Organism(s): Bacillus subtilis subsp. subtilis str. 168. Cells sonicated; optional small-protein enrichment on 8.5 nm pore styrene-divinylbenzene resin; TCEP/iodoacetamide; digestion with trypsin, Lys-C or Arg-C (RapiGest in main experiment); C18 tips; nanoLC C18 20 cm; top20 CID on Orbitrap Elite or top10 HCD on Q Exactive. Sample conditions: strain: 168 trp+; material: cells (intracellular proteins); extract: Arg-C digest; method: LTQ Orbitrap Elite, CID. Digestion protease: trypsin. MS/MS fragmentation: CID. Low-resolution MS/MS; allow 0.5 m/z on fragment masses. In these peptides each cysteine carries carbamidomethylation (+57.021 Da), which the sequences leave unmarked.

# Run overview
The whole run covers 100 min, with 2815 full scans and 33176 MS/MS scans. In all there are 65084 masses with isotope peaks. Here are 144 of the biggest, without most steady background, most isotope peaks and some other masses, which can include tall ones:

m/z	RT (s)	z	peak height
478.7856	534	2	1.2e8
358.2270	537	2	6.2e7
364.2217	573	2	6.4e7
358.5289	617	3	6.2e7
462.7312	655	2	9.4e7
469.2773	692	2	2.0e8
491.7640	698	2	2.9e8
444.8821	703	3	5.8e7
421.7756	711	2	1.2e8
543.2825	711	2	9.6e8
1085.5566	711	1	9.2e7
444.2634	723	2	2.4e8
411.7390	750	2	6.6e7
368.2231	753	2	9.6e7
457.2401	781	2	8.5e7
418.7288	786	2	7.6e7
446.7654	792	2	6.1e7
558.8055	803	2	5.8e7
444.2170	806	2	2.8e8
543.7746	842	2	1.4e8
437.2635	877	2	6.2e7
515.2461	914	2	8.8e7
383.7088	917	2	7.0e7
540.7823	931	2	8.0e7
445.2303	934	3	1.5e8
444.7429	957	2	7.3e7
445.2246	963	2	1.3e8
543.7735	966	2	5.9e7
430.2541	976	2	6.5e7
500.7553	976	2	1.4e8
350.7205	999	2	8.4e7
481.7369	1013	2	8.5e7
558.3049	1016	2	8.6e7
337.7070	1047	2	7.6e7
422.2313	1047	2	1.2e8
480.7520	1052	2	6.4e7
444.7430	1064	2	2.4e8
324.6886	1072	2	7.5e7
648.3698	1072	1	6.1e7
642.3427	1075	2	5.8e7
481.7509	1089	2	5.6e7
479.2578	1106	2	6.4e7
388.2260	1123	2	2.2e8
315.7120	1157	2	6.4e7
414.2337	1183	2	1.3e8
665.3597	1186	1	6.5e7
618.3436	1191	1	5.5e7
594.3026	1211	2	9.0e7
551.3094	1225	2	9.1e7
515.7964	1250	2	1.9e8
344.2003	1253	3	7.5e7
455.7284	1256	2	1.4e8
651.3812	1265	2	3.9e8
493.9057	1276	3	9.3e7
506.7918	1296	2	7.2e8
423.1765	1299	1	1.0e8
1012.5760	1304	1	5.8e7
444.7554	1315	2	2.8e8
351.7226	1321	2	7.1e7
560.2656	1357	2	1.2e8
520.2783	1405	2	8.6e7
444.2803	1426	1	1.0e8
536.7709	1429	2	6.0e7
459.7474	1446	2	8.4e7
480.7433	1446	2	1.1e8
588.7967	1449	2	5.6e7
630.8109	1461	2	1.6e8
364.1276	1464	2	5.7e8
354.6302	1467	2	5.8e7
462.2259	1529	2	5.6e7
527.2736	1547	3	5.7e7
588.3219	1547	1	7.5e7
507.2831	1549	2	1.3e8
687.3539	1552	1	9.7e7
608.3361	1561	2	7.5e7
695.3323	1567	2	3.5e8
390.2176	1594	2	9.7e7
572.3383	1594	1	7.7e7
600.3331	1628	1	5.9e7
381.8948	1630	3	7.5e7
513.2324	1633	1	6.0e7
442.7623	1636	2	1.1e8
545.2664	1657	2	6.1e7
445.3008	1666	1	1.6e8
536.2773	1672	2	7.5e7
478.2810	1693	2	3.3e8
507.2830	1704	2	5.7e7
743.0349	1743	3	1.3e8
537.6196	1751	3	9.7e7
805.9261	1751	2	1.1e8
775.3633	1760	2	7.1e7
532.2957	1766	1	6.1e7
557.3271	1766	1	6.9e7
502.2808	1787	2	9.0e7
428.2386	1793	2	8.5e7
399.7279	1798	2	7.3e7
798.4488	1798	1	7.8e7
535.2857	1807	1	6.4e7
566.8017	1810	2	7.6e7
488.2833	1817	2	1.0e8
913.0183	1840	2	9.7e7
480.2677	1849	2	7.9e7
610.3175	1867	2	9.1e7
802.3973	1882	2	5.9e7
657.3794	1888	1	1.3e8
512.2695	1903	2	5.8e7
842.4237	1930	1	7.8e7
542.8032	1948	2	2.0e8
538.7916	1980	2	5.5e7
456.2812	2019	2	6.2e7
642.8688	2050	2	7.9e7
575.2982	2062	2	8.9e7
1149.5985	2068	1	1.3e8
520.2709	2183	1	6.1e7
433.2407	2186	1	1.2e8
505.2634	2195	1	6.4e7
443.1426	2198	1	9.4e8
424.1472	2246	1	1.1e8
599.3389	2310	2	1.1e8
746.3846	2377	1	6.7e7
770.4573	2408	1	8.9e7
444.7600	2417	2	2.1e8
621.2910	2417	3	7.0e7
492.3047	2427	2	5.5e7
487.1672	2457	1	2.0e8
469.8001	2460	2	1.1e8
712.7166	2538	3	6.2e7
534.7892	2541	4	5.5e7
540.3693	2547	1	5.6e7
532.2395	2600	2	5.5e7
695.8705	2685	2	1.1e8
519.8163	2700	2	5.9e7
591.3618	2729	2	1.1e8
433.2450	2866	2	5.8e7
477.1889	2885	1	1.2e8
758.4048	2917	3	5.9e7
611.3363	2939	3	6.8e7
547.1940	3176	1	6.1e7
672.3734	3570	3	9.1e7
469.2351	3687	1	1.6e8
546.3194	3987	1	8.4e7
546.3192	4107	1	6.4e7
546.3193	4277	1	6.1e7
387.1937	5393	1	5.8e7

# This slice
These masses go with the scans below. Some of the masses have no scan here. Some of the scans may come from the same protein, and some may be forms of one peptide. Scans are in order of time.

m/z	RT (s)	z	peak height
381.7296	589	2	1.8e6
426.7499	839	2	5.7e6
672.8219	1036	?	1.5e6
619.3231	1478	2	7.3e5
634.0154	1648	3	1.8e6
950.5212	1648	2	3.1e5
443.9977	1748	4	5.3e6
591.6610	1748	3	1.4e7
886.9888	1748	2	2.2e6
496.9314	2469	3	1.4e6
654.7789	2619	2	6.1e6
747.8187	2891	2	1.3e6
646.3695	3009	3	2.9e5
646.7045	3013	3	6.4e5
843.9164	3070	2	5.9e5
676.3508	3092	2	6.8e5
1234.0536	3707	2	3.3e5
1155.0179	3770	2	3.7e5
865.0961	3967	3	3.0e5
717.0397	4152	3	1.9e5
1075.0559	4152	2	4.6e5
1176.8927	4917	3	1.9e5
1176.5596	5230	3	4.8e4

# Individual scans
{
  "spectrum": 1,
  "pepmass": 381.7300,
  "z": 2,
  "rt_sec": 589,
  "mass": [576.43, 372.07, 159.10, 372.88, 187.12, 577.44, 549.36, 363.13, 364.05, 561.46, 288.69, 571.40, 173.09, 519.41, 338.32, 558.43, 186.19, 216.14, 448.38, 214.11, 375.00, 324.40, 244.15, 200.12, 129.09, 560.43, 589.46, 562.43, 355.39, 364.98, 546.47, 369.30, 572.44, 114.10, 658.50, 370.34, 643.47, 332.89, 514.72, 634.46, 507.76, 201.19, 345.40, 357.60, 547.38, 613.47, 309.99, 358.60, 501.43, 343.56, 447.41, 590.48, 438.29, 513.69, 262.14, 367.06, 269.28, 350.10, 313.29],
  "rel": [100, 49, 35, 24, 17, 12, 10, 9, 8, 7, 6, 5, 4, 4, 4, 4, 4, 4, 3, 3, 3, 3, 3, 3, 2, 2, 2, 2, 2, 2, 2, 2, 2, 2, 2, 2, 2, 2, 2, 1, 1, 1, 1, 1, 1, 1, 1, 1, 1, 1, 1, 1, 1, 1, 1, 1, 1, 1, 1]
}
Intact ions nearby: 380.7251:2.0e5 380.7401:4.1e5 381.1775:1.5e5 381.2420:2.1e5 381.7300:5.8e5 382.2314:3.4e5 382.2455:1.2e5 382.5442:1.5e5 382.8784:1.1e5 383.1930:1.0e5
Marked peaks: y1-H2O (129.09), a2 (159.10), b2 (187.12), a3 (216.14), y5++ (288.69), y6++ (338.32), y3-NH3 (355.39), a4 (363.13), y5-H2O (558.43), y5 (576.43), y5 iso1 (577.44)
Peptide call: SVGFKPK
Probability correct: 0.95
From: Thioredoxin (trxA, P14949)

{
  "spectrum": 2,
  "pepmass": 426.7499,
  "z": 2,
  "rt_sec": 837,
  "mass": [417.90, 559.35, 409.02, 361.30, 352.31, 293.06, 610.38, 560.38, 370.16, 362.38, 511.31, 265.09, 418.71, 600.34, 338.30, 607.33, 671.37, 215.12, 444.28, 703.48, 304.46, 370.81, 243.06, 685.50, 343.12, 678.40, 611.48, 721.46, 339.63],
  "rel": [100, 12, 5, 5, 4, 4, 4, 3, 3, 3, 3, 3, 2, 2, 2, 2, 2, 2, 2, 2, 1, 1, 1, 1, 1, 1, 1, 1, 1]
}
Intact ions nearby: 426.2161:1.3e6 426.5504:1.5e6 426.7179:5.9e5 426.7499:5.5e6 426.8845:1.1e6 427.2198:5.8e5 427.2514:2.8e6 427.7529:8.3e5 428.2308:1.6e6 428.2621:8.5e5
Marked peaks: b6++ (361.30), prec-H2O++ (417.90), y4 (511.31), y5 (610.38), y5 iso1 (611.48)
Peptide call: ELVNKHL
Probability correct: 0.98
From: Thioredoxin (trxA, P14949)

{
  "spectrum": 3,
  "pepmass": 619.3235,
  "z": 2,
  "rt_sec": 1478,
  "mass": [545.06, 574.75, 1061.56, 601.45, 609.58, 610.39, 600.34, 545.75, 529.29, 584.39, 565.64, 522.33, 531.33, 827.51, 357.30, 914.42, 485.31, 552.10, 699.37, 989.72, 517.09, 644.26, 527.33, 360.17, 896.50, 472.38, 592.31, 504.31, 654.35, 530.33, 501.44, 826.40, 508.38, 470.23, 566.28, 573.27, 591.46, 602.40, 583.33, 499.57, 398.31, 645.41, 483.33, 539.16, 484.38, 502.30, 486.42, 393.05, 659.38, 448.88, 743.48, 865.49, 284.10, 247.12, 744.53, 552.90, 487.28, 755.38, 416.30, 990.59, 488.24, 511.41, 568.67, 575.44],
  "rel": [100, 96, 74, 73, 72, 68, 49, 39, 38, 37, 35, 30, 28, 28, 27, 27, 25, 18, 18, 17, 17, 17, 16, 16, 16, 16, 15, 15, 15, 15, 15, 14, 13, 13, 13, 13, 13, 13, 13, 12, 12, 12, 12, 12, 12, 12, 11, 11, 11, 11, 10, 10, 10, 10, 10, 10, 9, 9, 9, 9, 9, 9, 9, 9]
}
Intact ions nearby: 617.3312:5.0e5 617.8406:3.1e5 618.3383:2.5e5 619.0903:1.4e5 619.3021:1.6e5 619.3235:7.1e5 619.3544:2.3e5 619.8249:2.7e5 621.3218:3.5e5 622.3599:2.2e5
Marked peaks: b3 (284.10), b5 (483.33), y10++ (527.33), y5 (539.16), b11++ or y11-H2O++ (574.75), b6 (584.39), y6 (654.35), b7 (699.37), y7 (755.38), y8 (826.40), b8 (827.51), b9-H2O (896.50), b9 (914.42), b10 (1061.56)
Peptide call: AIVKATDQSFSA
Probability correct: 0.99
From: Thioredoxin (trxA, P14949)

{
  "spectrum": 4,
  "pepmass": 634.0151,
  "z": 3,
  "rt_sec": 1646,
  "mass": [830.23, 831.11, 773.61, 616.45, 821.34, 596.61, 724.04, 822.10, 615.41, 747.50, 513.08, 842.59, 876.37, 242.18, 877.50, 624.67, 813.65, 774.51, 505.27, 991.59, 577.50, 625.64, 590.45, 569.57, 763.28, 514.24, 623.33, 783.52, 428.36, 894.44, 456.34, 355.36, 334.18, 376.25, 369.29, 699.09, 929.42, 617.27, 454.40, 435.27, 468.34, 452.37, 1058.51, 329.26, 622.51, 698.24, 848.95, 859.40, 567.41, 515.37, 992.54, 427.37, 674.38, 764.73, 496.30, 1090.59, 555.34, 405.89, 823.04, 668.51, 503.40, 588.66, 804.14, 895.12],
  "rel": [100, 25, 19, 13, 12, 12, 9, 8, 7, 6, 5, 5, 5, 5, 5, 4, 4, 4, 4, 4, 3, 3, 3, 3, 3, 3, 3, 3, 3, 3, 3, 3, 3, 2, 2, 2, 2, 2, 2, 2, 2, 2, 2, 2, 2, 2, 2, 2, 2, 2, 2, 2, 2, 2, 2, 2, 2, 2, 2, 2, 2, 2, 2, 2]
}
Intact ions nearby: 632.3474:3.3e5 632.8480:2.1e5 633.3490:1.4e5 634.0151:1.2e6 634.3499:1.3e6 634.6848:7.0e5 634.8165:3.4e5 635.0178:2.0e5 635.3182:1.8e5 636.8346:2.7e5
Marked peaks: b2 (242.18), b3 (355.36), y4 (376.25), b4 (454.40), y5 (505.27), b10++ (577.50), y16+++ (596.61), y6-H2O (615.41), y13++ (724.04), y7 (747.50), y14++ (773.61), y15-NH3++ or y15-H2O++ (821.34), y15++ (830.23), b15++ (848.95), y8-NH3 (859.40), y8 (876.37), y10 (1090.59)
Peptide call: LKIVKIDVDENQETAGK
Probability correct: 0.99
From: Thioredoxin (trxA, P14949)

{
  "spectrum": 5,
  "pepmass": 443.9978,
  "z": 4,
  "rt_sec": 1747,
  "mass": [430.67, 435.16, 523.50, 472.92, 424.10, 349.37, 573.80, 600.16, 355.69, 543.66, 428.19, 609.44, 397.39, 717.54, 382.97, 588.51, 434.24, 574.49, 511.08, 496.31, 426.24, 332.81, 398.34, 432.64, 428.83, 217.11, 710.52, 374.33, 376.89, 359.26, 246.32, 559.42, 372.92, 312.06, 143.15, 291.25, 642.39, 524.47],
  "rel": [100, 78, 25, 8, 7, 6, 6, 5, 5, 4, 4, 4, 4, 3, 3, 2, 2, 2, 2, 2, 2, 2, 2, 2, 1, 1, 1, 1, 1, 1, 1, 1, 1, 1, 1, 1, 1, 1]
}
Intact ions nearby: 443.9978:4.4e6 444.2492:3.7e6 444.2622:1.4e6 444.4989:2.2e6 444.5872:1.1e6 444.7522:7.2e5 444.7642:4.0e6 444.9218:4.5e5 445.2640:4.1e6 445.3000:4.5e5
Marked peaks: none
Peptide call: IDLSQAEAVMDLIRAK
Probability correct: 0.90
From: tRNA modification GTPase MnmE (mnmE, P25811)

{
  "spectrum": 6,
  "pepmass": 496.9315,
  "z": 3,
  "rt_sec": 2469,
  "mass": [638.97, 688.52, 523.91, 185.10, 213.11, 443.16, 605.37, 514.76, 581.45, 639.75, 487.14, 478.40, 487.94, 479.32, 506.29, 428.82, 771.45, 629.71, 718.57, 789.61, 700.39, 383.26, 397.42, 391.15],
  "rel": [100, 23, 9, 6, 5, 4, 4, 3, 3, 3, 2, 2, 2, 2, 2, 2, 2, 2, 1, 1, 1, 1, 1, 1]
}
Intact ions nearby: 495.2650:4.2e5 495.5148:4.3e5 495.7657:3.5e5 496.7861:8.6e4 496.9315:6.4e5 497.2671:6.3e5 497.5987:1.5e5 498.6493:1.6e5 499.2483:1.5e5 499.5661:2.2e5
Marked peaks: a2 (185.10), b2 (213.11), b4 (443.16), y9-H2O++ (514.76), y9++ (523.91), y10++ (581.45), y5 (605.37), y11++ (638.97), y12++ (688.52)
Peptide call: IVDDEKAIVDMIK
Probability correct: 0.90
From: Transcriptional regulatory protein YvrH (yvrH, P94504)

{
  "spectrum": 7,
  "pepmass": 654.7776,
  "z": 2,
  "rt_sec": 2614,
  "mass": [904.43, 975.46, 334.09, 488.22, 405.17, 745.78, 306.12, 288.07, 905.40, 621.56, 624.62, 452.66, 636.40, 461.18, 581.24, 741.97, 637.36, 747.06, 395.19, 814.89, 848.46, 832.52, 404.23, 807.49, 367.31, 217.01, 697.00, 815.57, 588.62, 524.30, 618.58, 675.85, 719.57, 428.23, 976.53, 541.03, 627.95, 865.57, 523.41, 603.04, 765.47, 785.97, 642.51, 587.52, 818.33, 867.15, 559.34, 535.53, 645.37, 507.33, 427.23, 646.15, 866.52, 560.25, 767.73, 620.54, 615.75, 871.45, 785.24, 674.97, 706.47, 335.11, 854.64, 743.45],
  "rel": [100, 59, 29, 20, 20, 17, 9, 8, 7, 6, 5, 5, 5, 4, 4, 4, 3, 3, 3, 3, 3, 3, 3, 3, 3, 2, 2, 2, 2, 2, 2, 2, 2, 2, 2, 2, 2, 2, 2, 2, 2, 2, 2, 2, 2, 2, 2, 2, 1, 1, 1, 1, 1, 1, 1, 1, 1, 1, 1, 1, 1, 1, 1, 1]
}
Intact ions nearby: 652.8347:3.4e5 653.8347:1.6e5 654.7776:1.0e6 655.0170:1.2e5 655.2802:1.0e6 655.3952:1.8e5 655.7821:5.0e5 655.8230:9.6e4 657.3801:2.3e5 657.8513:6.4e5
Marked peaks: a2 (306.12), b2 (334.09), y3 (404.23), b3 (405.17), y7++ (452.66), y4 (461.18), y8++ (488.22), y9++ (581.24), y6 (807.49), b6 (848.46), y7 (904.43), y8 (975.46), y8 iso1 (976.53)
Peptide call: FWAPWCGPCK
Probability correct: 0.90
From: Thioredoxin (trxA, P14949)

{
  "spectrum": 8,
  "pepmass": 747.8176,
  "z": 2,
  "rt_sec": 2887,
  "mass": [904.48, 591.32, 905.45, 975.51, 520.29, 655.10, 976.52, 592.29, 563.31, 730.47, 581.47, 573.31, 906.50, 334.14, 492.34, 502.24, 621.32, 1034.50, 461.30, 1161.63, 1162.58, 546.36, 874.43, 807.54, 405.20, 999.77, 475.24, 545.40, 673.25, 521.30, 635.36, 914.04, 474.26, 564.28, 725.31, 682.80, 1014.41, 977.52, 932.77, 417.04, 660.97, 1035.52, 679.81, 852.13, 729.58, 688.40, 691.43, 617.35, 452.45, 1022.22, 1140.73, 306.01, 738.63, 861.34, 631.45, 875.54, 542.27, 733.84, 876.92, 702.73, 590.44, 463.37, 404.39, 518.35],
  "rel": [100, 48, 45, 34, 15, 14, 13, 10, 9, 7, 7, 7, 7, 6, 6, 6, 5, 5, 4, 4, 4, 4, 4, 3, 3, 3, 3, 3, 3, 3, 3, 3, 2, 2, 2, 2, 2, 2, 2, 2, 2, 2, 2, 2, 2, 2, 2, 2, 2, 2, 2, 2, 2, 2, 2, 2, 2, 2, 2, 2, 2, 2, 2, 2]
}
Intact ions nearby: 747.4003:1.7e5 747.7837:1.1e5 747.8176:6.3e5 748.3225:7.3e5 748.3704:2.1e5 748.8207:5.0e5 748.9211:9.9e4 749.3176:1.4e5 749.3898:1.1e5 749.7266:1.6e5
Compared with scan 7, the neutral mass is about 186.08 Da heavier. Shared peaks include that scan's y4, y6, y7, y8 and y9++. Moved by the same mass: scan 7's b2 to 520.29 (b4 here), b3 to 591.32 (b5 here), b6 to 1034.50 (b8 here).
Marked peaks: b3 (334.14), y4 (461.30), a4 (492.34), b4-H2O (502.24), b4 (520.29), b4 iso1 (521.30), a5 (563.31), b5-H2O (573.31), y9++ (581.47), b5 (591.32), b5 iso1 (592.29), y5 (621.32), y10++ (655.10), b6 (688.40), y6 (807.54), b7 (874.43), b7 iso1 (875.54), y7 (904.48), y7 iso1 (905.45), y8 (975.51), y8 iso1 (976.52), b8 (1034.50), b8 iso1 (1035.52), y9 (1161.63), y9 iso1 (1162.58)
Peptide call: ADFWAPWCGPCK
Probability correct: 0.99
From: Thioredoxin (trxA, P14949)

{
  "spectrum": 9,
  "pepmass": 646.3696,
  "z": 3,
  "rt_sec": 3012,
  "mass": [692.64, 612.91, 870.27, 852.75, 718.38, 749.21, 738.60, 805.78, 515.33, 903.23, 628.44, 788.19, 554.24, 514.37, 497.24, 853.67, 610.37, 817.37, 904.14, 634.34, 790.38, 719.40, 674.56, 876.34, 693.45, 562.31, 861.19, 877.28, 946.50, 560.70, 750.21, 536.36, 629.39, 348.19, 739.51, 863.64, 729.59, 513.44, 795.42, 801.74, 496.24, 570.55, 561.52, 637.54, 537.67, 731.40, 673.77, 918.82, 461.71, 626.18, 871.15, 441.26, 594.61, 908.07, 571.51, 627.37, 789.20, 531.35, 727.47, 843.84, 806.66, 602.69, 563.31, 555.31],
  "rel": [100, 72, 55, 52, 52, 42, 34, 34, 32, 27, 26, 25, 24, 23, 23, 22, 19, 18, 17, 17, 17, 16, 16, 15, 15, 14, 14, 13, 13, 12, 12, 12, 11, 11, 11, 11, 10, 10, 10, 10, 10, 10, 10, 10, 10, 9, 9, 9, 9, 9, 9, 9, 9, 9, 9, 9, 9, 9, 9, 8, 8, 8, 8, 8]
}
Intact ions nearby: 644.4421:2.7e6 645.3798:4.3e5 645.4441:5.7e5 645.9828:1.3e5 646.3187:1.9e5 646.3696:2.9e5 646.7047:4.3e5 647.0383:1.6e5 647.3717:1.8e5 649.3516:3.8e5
Marked peaks: y4 (348.19), b4 (441.26), b9++ (496.24), y11++ or y16+++ (537.67), b5 (554.24), b5 iso1 (555.31), b10++ (560.70), y6 (562.31), y12++ (594.61), b11++ (610.37), y18+++ (612.91), y14++ (692.64), y8 (718.38), y8 iso1 (719.40), y15++ (749.21), b15++ (795.42), y16++ (805.78), y9 (817.37), y17++ (870.27), y18++ (918.82), y10 (946.50)
Peptide call: TPELLPVLKEVGVVDSGGK
Probability correct: 0.99
From: Protein YloV (yloV, O34751)

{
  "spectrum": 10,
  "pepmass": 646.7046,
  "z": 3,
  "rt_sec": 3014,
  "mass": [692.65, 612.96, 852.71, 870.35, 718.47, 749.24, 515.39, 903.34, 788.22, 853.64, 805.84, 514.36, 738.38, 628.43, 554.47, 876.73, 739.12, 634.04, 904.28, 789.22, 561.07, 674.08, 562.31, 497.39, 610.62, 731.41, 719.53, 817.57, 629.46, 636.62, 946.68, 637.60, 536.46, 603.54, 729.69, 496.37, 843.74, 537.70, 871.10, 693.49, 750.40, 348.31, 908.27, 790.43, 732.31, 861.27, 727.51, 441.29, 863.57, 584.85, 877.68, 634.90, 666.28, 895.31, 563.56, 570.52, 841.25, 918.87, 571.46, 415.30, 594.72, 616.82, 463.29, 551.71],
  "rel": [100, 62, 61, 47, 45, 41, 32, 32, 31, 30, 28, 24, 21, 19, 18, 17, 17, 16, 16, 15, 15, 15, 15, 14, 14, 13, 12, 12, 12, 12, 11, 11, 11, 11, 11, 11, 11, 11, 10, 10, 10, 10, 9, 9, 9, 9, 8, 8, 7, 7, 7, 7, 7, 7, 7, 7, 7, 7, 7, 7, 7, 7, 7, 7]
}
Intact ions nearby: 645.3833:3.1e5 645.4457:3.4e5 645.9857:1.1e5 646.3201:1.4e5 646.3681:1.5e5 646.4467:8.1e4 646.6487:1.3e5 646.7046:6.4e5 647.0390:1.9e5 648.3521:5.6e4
Marked peaks: y4 (348.31), b4 (441.29), y5 (463.29), b9++ (496.37), b5-H2O (536.46), b5 (554.47), b10++ (561.07), y12++ (594.72), b11++ (610.62), y18+++ (612.96), y14++ (692.65), y8 (718.47), y8 iso1 (719.53), b14++ (738.38), y15++ (749.24), y16++ (805.84), y9 (817.57), b8 (863.57), y17++ (870.35), y18++ (918.87), y10 (946.68)
Peptide call: TPELLPVLKEVGVVDSGGK via the M+1 peak
Probability correct: 0.99
From: Protein YloV (yloV, O34751)

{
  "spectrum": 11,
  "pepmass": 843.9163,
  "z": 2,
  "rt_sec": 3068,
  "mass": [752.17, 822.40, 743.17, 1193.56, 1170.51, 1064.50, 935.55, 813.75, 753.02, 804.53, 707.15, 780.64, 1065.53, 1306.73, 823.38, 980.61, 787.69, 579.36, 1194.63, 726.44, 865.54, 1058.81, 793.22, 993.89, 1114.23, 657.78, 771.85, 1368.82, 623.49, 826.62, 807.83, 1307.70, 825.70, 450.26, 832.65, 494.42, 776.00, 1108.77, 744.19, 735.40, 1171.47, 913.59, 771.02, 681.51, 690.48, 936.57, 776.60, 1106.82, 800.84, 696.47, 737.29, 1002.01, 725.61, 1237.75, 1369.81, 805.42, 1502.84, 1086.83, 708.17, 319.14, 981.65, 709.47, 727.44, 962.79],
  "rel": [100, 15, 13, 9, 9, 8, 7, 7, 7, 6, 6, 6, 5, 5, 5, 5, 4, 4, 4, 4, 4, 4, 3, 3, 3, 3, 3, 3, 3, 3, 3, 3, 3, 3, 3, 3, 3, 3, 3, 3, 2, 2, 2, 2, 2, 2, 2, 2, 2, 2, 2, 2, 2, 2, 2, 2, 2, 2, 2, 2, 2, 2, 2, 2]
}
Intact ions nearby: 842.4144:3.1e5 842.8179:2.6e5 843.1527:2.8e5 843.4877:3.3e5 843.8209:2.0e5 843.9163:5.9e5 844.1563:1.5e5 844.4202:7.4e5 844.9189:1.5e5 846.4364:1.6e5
Marked peaks: y3 (319.14), y4 (450.26), b5 (494.42), y5 (579.36), b6 (623.49), y13-H2O++ (743.17), y13++ (752.17), y7 (822.40), y7 iso1 (823.38), b8 (865.54), y8 (935.55), y8 iso1 (936.57), b9 (980.61), b9 iso1 (981.65), y9 (1064.50), y9 iso1 (1065.53), b10 (1108.77), y10 (1193.56), y10 iso1 (1194.63), b11 (1237.75), y11 (1306.73), y11 iso1 (1307.70), b12 (1368.82), b12 iso1 (1369.81), y13 (1502.84)
Peptide call: IAPVLEELDQEMGDK
Probability correct: 0.99
From: Thioredoxin (trxA, P14949)

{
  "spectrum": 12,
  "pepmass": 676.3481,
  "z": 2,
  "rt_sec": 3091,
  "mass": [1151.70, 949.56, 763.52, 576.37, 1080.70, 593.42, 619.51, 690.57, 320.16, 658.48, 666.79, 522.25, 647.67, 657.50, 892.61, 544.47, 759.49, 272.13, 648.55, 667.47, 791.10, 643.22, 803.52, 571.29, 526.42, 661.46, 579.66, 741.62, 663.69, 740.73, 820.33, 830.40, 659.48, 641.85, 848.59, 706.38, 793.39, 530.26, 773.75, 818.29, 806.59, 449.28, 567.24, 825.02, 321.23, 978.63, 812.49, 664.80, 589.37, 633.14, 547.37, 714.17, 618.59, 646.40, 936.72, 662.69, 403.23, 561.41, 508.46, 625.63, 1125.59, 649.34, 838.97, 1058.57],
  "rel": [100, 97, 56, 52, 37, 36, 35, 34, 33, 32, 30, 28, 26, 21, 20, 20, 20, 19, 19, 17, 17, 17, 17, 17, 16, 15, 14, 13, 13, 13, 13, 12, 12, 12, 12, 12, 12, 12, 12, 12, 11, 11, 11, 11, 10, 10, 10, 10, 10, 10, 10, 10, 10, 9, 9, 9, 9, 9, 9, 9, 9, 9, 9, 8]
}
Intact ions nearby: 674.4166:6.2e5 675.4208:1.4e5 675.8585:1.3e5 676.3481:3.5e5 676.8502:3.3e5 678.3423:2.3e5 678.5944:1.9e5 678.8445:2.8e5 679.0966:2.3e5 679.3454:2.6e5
Marked peaks: b3 (272.13), b4 (403.23), y4 (522.25), b6-H2O (571.29), y11++ or y5-NH3 (576.37), b6 (589.37), y5 (593.42), b7 (646.40), prec-H2O++ (667.47), y6 (706.38), b8 (759.49), y7 (763.52), b9-H2O (812.49), b9 (830.40), y8 (892.61), y9 (949.56), b11 (1058.57), y10 (1080.70), y11 (1151.70)
Peptide call: TVAMGEGIADLFK
Probability correct: 0.99
From: Protein YloV (yloV, O34751)

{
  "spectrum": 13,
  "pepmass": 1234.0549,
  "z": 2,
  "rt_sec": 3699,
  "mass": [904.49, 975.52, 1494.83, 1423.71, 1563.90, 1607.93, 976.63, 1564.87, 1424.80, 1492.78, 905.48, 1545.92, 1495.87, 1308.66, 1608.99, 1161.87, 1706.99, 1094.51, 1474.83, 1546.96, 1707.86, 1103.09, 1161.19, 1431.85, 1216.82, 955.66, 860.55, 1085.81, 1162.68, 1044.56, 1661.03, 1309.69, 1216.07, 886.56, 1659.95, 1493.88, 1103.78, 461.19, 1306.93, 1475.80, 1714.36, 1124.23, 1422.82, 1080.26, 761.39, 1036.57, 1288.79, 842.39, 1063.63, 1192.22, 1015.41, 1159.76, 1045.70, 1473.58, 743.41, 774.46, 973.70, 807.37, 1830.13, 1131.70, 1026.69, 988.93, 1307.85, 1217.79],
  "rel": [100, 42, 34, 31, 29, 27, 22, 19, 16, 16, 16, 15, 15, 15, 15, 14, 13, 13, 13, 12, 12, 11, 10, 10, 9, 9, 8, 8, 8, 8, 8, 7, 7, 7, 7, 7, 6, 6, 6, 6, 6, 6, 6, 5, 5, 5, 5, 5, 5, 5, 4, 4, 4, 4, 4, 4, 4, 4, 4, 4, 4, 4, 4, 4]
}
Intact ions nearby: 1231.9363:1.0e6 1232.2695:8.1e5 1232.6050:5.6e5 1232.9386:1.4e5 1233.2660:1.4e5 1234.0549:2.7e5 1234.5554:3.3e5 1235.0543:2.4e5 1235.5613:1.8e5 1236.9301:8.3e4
Relative to scan 8, this peptide measures about 972.47 Da heavier. The peaks in common include that scan's y4, y6, y7, y8 and y9. Shifted by that mass: scan 8's b3 to 1306.93 (b13 here), b4 to 1492.78 (b14 here), b5 to 1563.90 (b15 here), b6 to 1661.03 (b16 here).
Marked peaks: y4 (461.19), b8-H2O (743.41), b8 (761.39), y6 (807.37), b9-H2O (842.39), b9 (860.55), y7-H2O (886.56), y7 (904.49), y7 iso1 (905.48), b10-H2O (955.66), b10 (973.70), y8 (975.52), y8 iso1 (976.63), b11-H2O (1026.69), b11 (1044.56), b11 iso1 (1045.70), a12 (1131.70), b12 (1159.76), y9 (1161.87), y9 iso1 (1162.68), b13-H2O (1288.79), b13 (1306.93), b13 iso1 (1307.85), y10 (1308.66), y10 iso1 (1309.69), y11 (1423.71), y11 iso1 (1424.80), b14-H2O (1474.83), b14-H2O iso1 (1475.80), b14 (1492.78), b14 iso1 (1493.88), y12 (1494.83), y12 iso1 (1495.87), b15-H2O (1545.92), b15-H2O iso1 (1546.96), b15 (1563.90), b15 iso1 (1564.87), y13 (1607.93), y13 iso1 (1608.99), b16 (1661.03), y14 (1706.99), y14 iso1 (1707.86)
Peptide call: SAETSEGVVLADFWAPWCGPCK
Probability correct: 0.90
From: Thioredoxin (trxA, P14949)

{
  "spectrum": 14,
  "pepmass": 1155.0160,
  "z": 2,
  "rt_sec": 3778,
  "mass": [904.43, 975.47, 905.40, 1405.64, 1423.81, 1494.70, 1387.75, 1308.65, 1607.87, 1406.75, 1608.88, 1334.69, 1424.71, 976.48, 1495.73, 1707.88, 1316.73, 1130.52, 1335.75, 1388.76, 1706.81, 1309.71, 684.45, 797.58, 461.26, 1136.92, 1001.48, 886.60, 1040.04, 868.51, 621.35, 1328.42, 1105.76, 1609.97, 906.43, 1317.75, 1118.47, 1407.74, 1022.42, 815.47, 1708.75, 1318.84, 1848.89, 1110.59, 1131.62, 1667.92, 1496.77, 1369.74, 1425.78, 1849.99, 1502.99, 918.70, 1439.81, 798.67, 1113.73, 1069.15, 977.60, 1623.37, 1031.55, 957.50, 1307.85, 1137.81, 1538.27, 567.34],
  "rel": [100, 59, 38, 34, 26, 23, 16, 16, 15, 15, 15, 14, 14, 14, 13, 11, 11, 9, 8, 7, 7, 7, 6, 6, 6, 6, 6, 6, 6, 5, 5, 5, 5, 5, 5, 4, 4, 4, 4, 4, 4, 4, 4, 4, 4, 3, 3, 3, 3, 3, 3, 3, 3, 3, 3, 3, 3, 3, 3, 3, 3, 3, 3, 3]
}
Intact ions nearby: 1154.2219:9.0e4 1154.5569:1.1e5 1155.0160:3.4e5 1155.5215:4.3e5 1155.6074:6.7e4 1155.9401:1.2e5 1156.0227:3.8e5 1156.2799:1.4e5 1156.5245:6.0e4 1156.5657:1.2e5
Relative to scan 13, the neutral mass is about 158.08 Da lighter. Recurring here: scan 13's y4, y7, y8, y10, y11, y12, y13 and y14. Shifted by that mass: scan 13's b10 to 815.47 (b8 here), b11 to 886.60 (b9 here), b12 to 1001.48 (b10 here), b14 to 1334.69 (b12 here), b15 to 1405.64 (b13 here).
Marked peaks: y4 (461.26), y5 (621.35), b7-H2O (684.45), b8-H2O (797.58), b8-H2O iso1 (798.67), b8 (815.47), b9-H2O (868.51), b9 (886.60), y7 (904.43), y7 iso1 (905.40), y8-H2O (957.50), y8 (975.47), y8 iso1 (976.48), b10 (1001.48), y18++ (1040.04), b11-H2O (1130.52), y10 (1308.65), y10 iso1 (1309.71), b12-H2O (1316.73), b12-H2O iso1 (1317.75), b12 (1334.69), b12 iso1 (1335.75), b13-H2O (1387.75), b13-H2O iso1 (1388.76), b13 (1405.64), b13 iso1 (1406.75), y11 (1423.81), y11 iso1 (1424.71), y12 (1494.70), y12 iso1 (1495.73), y13 (1607.87), y13 iso1 (1608.88), y14 (1706.81), b16 (1848.89), b16 iso1 (1849.99)
Peptide call: ETSEGVVLADFWAPWCGPCK
Probability correct: 0.99
From: Thioredoxin (trxA, P14949)

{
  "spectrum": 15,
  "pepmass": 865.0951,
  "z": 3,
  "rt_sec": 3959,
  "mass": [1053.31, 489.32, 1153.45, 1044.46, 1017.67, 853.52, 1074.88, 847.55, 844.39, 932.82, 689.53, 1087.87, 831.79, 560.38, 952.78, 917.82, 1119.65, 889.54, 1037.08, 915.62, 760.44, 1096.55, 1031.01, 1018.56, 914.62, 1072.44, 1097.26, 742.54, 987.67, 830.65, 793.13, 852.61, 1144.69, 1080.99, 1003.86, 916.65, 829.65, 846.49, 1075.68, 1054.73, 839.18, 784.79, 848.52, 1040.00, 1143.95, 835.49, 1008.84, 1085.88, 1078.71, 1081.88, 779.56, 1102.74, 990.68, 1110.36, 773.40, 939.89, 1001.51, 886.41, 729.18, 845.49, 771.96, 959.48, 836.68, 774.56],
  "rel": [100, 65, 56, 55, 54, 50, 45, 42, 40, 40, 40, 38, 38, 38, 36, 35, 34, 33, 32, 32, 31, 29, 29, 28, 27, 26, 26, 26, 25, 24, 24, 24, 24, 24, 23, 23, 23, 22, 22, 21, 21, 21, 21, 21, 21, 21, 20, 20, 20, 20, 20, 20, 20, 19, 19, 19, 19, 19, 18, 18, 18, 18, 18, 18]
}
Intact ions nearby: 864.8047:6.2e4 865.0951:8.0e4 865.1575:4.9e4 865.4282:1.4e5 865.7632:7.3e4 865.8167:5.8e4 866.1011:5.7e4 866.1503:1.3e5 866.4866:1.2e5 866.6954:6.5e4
Marked peaks: y4 (489.32), y5 (560.38), y6 (689.53), y7 (760.44), y8 (889.54), b17++ (917.82), b9 (959.48), y9-NH3 (1001.51), b19++ (1017.67), b20++ (1053.31), b21++ (1096.55), y10 (1119.65), b22++ (1153.45)
Peptide call: AEKETDITALMTAVTEEAEASLNR
Probability correct: 0.99
From: Protein YloV (yloV, O34751)

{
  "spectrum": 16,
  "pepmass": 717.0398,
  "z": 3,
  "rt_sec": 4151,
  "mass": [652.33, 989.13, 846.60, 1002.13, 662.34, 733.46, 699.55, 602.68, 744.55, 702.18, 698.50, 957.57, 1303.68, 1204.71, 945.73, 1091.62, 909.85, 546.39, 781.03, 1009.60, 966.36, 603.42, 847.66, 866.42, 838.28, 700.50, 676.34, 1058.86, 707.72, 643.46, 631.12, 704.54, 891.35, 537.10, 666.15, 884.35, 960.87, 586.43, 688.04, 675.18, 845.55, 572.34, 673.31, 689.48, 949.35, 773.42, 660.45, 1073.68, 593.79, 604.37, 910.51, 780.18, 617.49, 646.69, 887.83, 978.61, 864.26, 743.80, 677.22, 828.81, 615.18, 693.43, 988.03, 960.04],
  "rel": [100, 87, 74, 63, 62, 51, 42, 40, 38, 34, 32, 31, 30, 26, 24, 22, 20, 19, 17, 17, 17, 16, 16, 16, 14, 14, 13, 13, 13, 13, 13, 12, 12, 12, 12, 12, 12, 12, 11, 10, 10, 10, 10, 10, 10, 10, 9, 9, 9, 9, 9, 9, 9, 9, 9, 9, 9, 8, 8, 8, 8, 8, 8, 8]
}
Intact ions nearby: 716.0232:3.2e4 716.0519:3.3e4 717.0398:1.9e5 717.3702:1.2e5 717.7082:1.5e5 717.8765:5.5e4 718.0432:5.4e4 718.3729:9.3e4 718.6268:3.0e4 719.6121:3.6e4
Marked peaks: b10++ (546.39), b5 (572.34), y11++ (586.43), b11++ (602.68), b12-H2O++ (643.46), b12++ (652.33), y6 (662.34), y7 (733.46), b14++ (744.55), y8 (846.60), y8 iso1 (847.66), y9 (945.73), b18-H2O++ (957.57), b9 (978.61), b19++ (1002.13), y10 (1058.86), b10 (1091.62), b11 (1204.71), b12 (1303.68)
Peptide call: QDLSQFGDSLLVIADESLAK
Probability correct: 0.90
From: Protein YloV (yloV, O34751)

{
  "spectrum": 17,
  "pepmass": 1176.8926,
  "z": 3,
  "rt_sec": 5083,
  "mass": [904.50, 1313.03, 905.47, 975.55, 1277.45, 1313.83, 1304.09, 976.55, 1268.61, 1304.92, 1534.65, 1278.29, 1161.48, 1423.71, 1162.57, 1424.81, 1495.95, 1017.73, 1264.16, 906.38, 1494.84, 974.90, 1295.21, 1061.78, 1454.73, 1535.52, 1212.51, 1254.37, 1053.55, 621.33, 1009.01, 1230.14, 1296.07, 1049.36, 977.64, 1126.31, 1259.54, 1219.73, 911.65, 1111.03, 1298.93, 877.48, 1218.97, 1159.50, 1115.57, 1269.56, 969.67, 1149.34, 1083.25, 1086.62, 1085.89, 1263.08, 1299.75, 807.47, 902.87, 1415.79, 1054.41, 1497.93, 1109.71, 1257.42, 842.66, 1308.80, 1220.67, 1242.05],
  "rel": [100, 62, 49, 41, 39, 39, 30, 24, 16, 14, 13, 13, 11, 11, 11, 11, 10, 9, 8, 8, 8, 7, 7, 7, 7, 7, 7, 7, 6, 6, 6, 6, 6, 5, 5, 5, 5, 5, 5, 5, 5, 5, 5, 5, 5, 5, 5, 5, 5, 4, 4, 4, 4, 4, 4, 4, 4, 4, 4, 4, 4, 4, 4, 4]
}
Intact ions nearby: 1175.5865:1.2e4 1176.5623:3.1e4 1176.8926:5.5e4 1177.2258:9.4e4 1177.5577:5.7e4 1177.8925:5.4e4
Relative to scan 13, the neutral mass is about 1061.56 Da heavier. The peaks in common include scan 13's y6, y7, y8, y9, y10, y11 and y12.
Marked peaks: y5 (621.33), y6 (807.47), y7 (904.50), y7 iso1 (905.47), y8 (975.55), y8 iso1 (976.55), y9 (1161.48), b24-H2O++ (1268.61), b24++ (1277.45), y10 (1308.80), b25++ (1313.03), y25++ (1415.79), y11 (1423.71), y11 iso1 (1424.81), y12 (1494.84), b28++ (1534.65)
Peptide call: AIVKATDQ(deam)SFSAETSEGVVLADFWAPWCGPCK
Probability correct: 0.60
Competing matches: AIVKATDQSFSAETSEGVVLADFWAPWCGPCK via the M+1 peak [0.10]; something else [0.30]
Deamidation and a 13C precursor both add about 1 Da.
From: Thioredoxin (trxA, P14949), if the peptide is right

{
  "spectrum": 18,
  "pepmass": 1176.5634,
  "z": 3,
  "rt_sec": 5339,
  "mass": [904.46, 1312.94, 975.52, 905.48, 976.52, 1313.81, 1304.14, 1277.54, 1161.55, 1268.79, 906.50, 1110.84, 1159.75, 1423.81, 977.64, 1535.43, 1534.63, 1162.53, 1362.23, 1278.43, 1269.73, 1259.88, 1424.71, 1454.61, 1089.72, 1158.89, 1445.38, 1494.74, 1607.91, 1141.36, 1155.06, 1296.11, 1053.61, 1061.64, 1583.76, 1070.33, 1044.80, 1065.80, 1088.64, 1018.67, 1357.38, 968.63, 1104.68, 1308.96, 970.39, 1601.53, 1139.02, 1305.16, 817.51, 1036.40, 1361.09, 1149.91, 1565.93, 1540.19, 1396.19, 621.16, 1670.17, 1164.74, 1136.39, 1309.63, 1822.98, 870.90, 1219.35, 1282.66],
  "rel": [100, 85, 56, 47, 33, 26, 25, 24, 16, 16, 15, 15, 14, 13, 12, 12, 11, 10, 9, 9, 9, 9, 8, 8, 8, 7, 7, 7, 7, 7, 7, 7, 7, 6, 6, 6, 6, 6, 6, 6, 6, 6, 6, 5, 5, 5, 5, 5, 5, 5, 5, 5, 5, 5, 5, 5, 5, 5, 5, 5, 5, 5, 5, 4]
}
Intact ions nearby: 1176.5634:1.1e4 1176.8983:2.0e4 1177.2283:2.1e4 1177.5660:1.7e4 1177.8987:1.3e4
Against scan 13, this peptide measures about 1060.57 Da heavier. Shared peaks include scan 13's y7, y8, y9, y11, y12 and y13.
Marked peaks: y5 (621.16), y7 (904.46), y7 iso1 (905.48), y8 (975.52), y8 iso1 (976.52), b10 (1061.64), b22++ (1110.84), y20++ (1155.06), y9 (1161.55), y9 iso1 (1162.53), b24++ (1277.54), b25++ (1312.94), y11 (1423.81), y11 iso1 (1424.71), b27-H2O++ (1445.38), b27++ (1454.61), y12 (1494.74), b28++ (1534.63), y13 (1607.91)
Peptide call: AIVKATDQSFSAETSEGVVLADFWAPWCGPCK
Probability correct: 0.90
From: Thioredoxin (trxA, P14949)

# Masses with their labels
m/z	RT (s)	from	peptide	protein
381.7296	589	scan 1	SVGFKPK	trxA
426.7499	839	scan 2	ELVNKHL	trxA
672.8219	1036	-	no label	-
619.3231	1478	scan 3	AIVKATDQSFSA	trxA
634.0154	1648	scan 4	LKIVKIDVDENQETAGK	trxA
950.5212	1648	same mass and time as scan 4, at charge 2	LKIVKIDVDENQETAGK	trxA
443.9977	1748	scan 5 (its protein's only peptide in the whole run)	IDLSQAEAVMDLIRAK	mnmE (rests on one peptide)
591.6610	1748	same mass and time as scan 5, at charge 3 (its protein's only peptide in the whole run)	IDLSQAEAVMDLIRAK	mnmE (rests on one peptide)
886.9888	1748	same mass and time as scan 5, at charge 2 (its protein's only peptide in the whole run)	IDLSQAEAVMDLIRAK	mnmE (rests on one peptide)
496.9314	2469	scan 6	IVDDEKAIVDMIK	yvrH
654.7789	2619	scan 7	FWAPWCGPCK	trxA
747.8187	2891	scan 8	ADFWAPWCGPCK	trxA
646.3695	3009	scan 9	TPELLPVLKEVGVVDSGGK	yloV
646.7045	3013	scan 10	TPELLPVLKEVGVVDSGGK via the M+1 peak	yloV
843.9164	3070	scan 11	IAPVLEELDQEMGDK	trxA
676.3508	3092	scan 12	TVAMGEGIADLFK	yloV
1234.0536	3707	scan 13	SAETSEGVVLADFWAPWCGPCK	trxA
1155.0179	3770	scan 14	ETSEGVVLADFWAPWCGPCK	trxA
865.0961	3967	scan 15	AEKETDITALMTAVTEEAEASLNR	yloV
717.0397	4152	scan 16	QDLSQFGDSLLVIADESLAK	yloV
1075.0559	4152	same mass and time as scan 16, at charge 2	QDLSQFGDSLLVIADESLAK	yloV
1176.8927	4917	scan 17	AIVKATDQ(deam)SFSAETSEGVVLADFWAPWCGPCK (uncertain)	trxA, if the peptide is right
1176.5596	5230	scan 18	AIVKATDQSFSAETSEGVVLADFWAPWCGPCK	trxA

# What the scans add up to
- Scans 1, 2, 3, 4, 7, 8, 11, 13, 14 and 18: 10 peptides of Thioredoxin (trxA, P14949). These scans cover residues 2-33, 35-66, 87-93 and 98-104 of its 104 residues. Scan 17 may belong here too.
- Scans 9, 10, 12, 15 and 16: 4 peptides of Protein YloV (yloV, O34751). These scans cover residues 148-190, 264-283 and 342-354 of its 553 residues.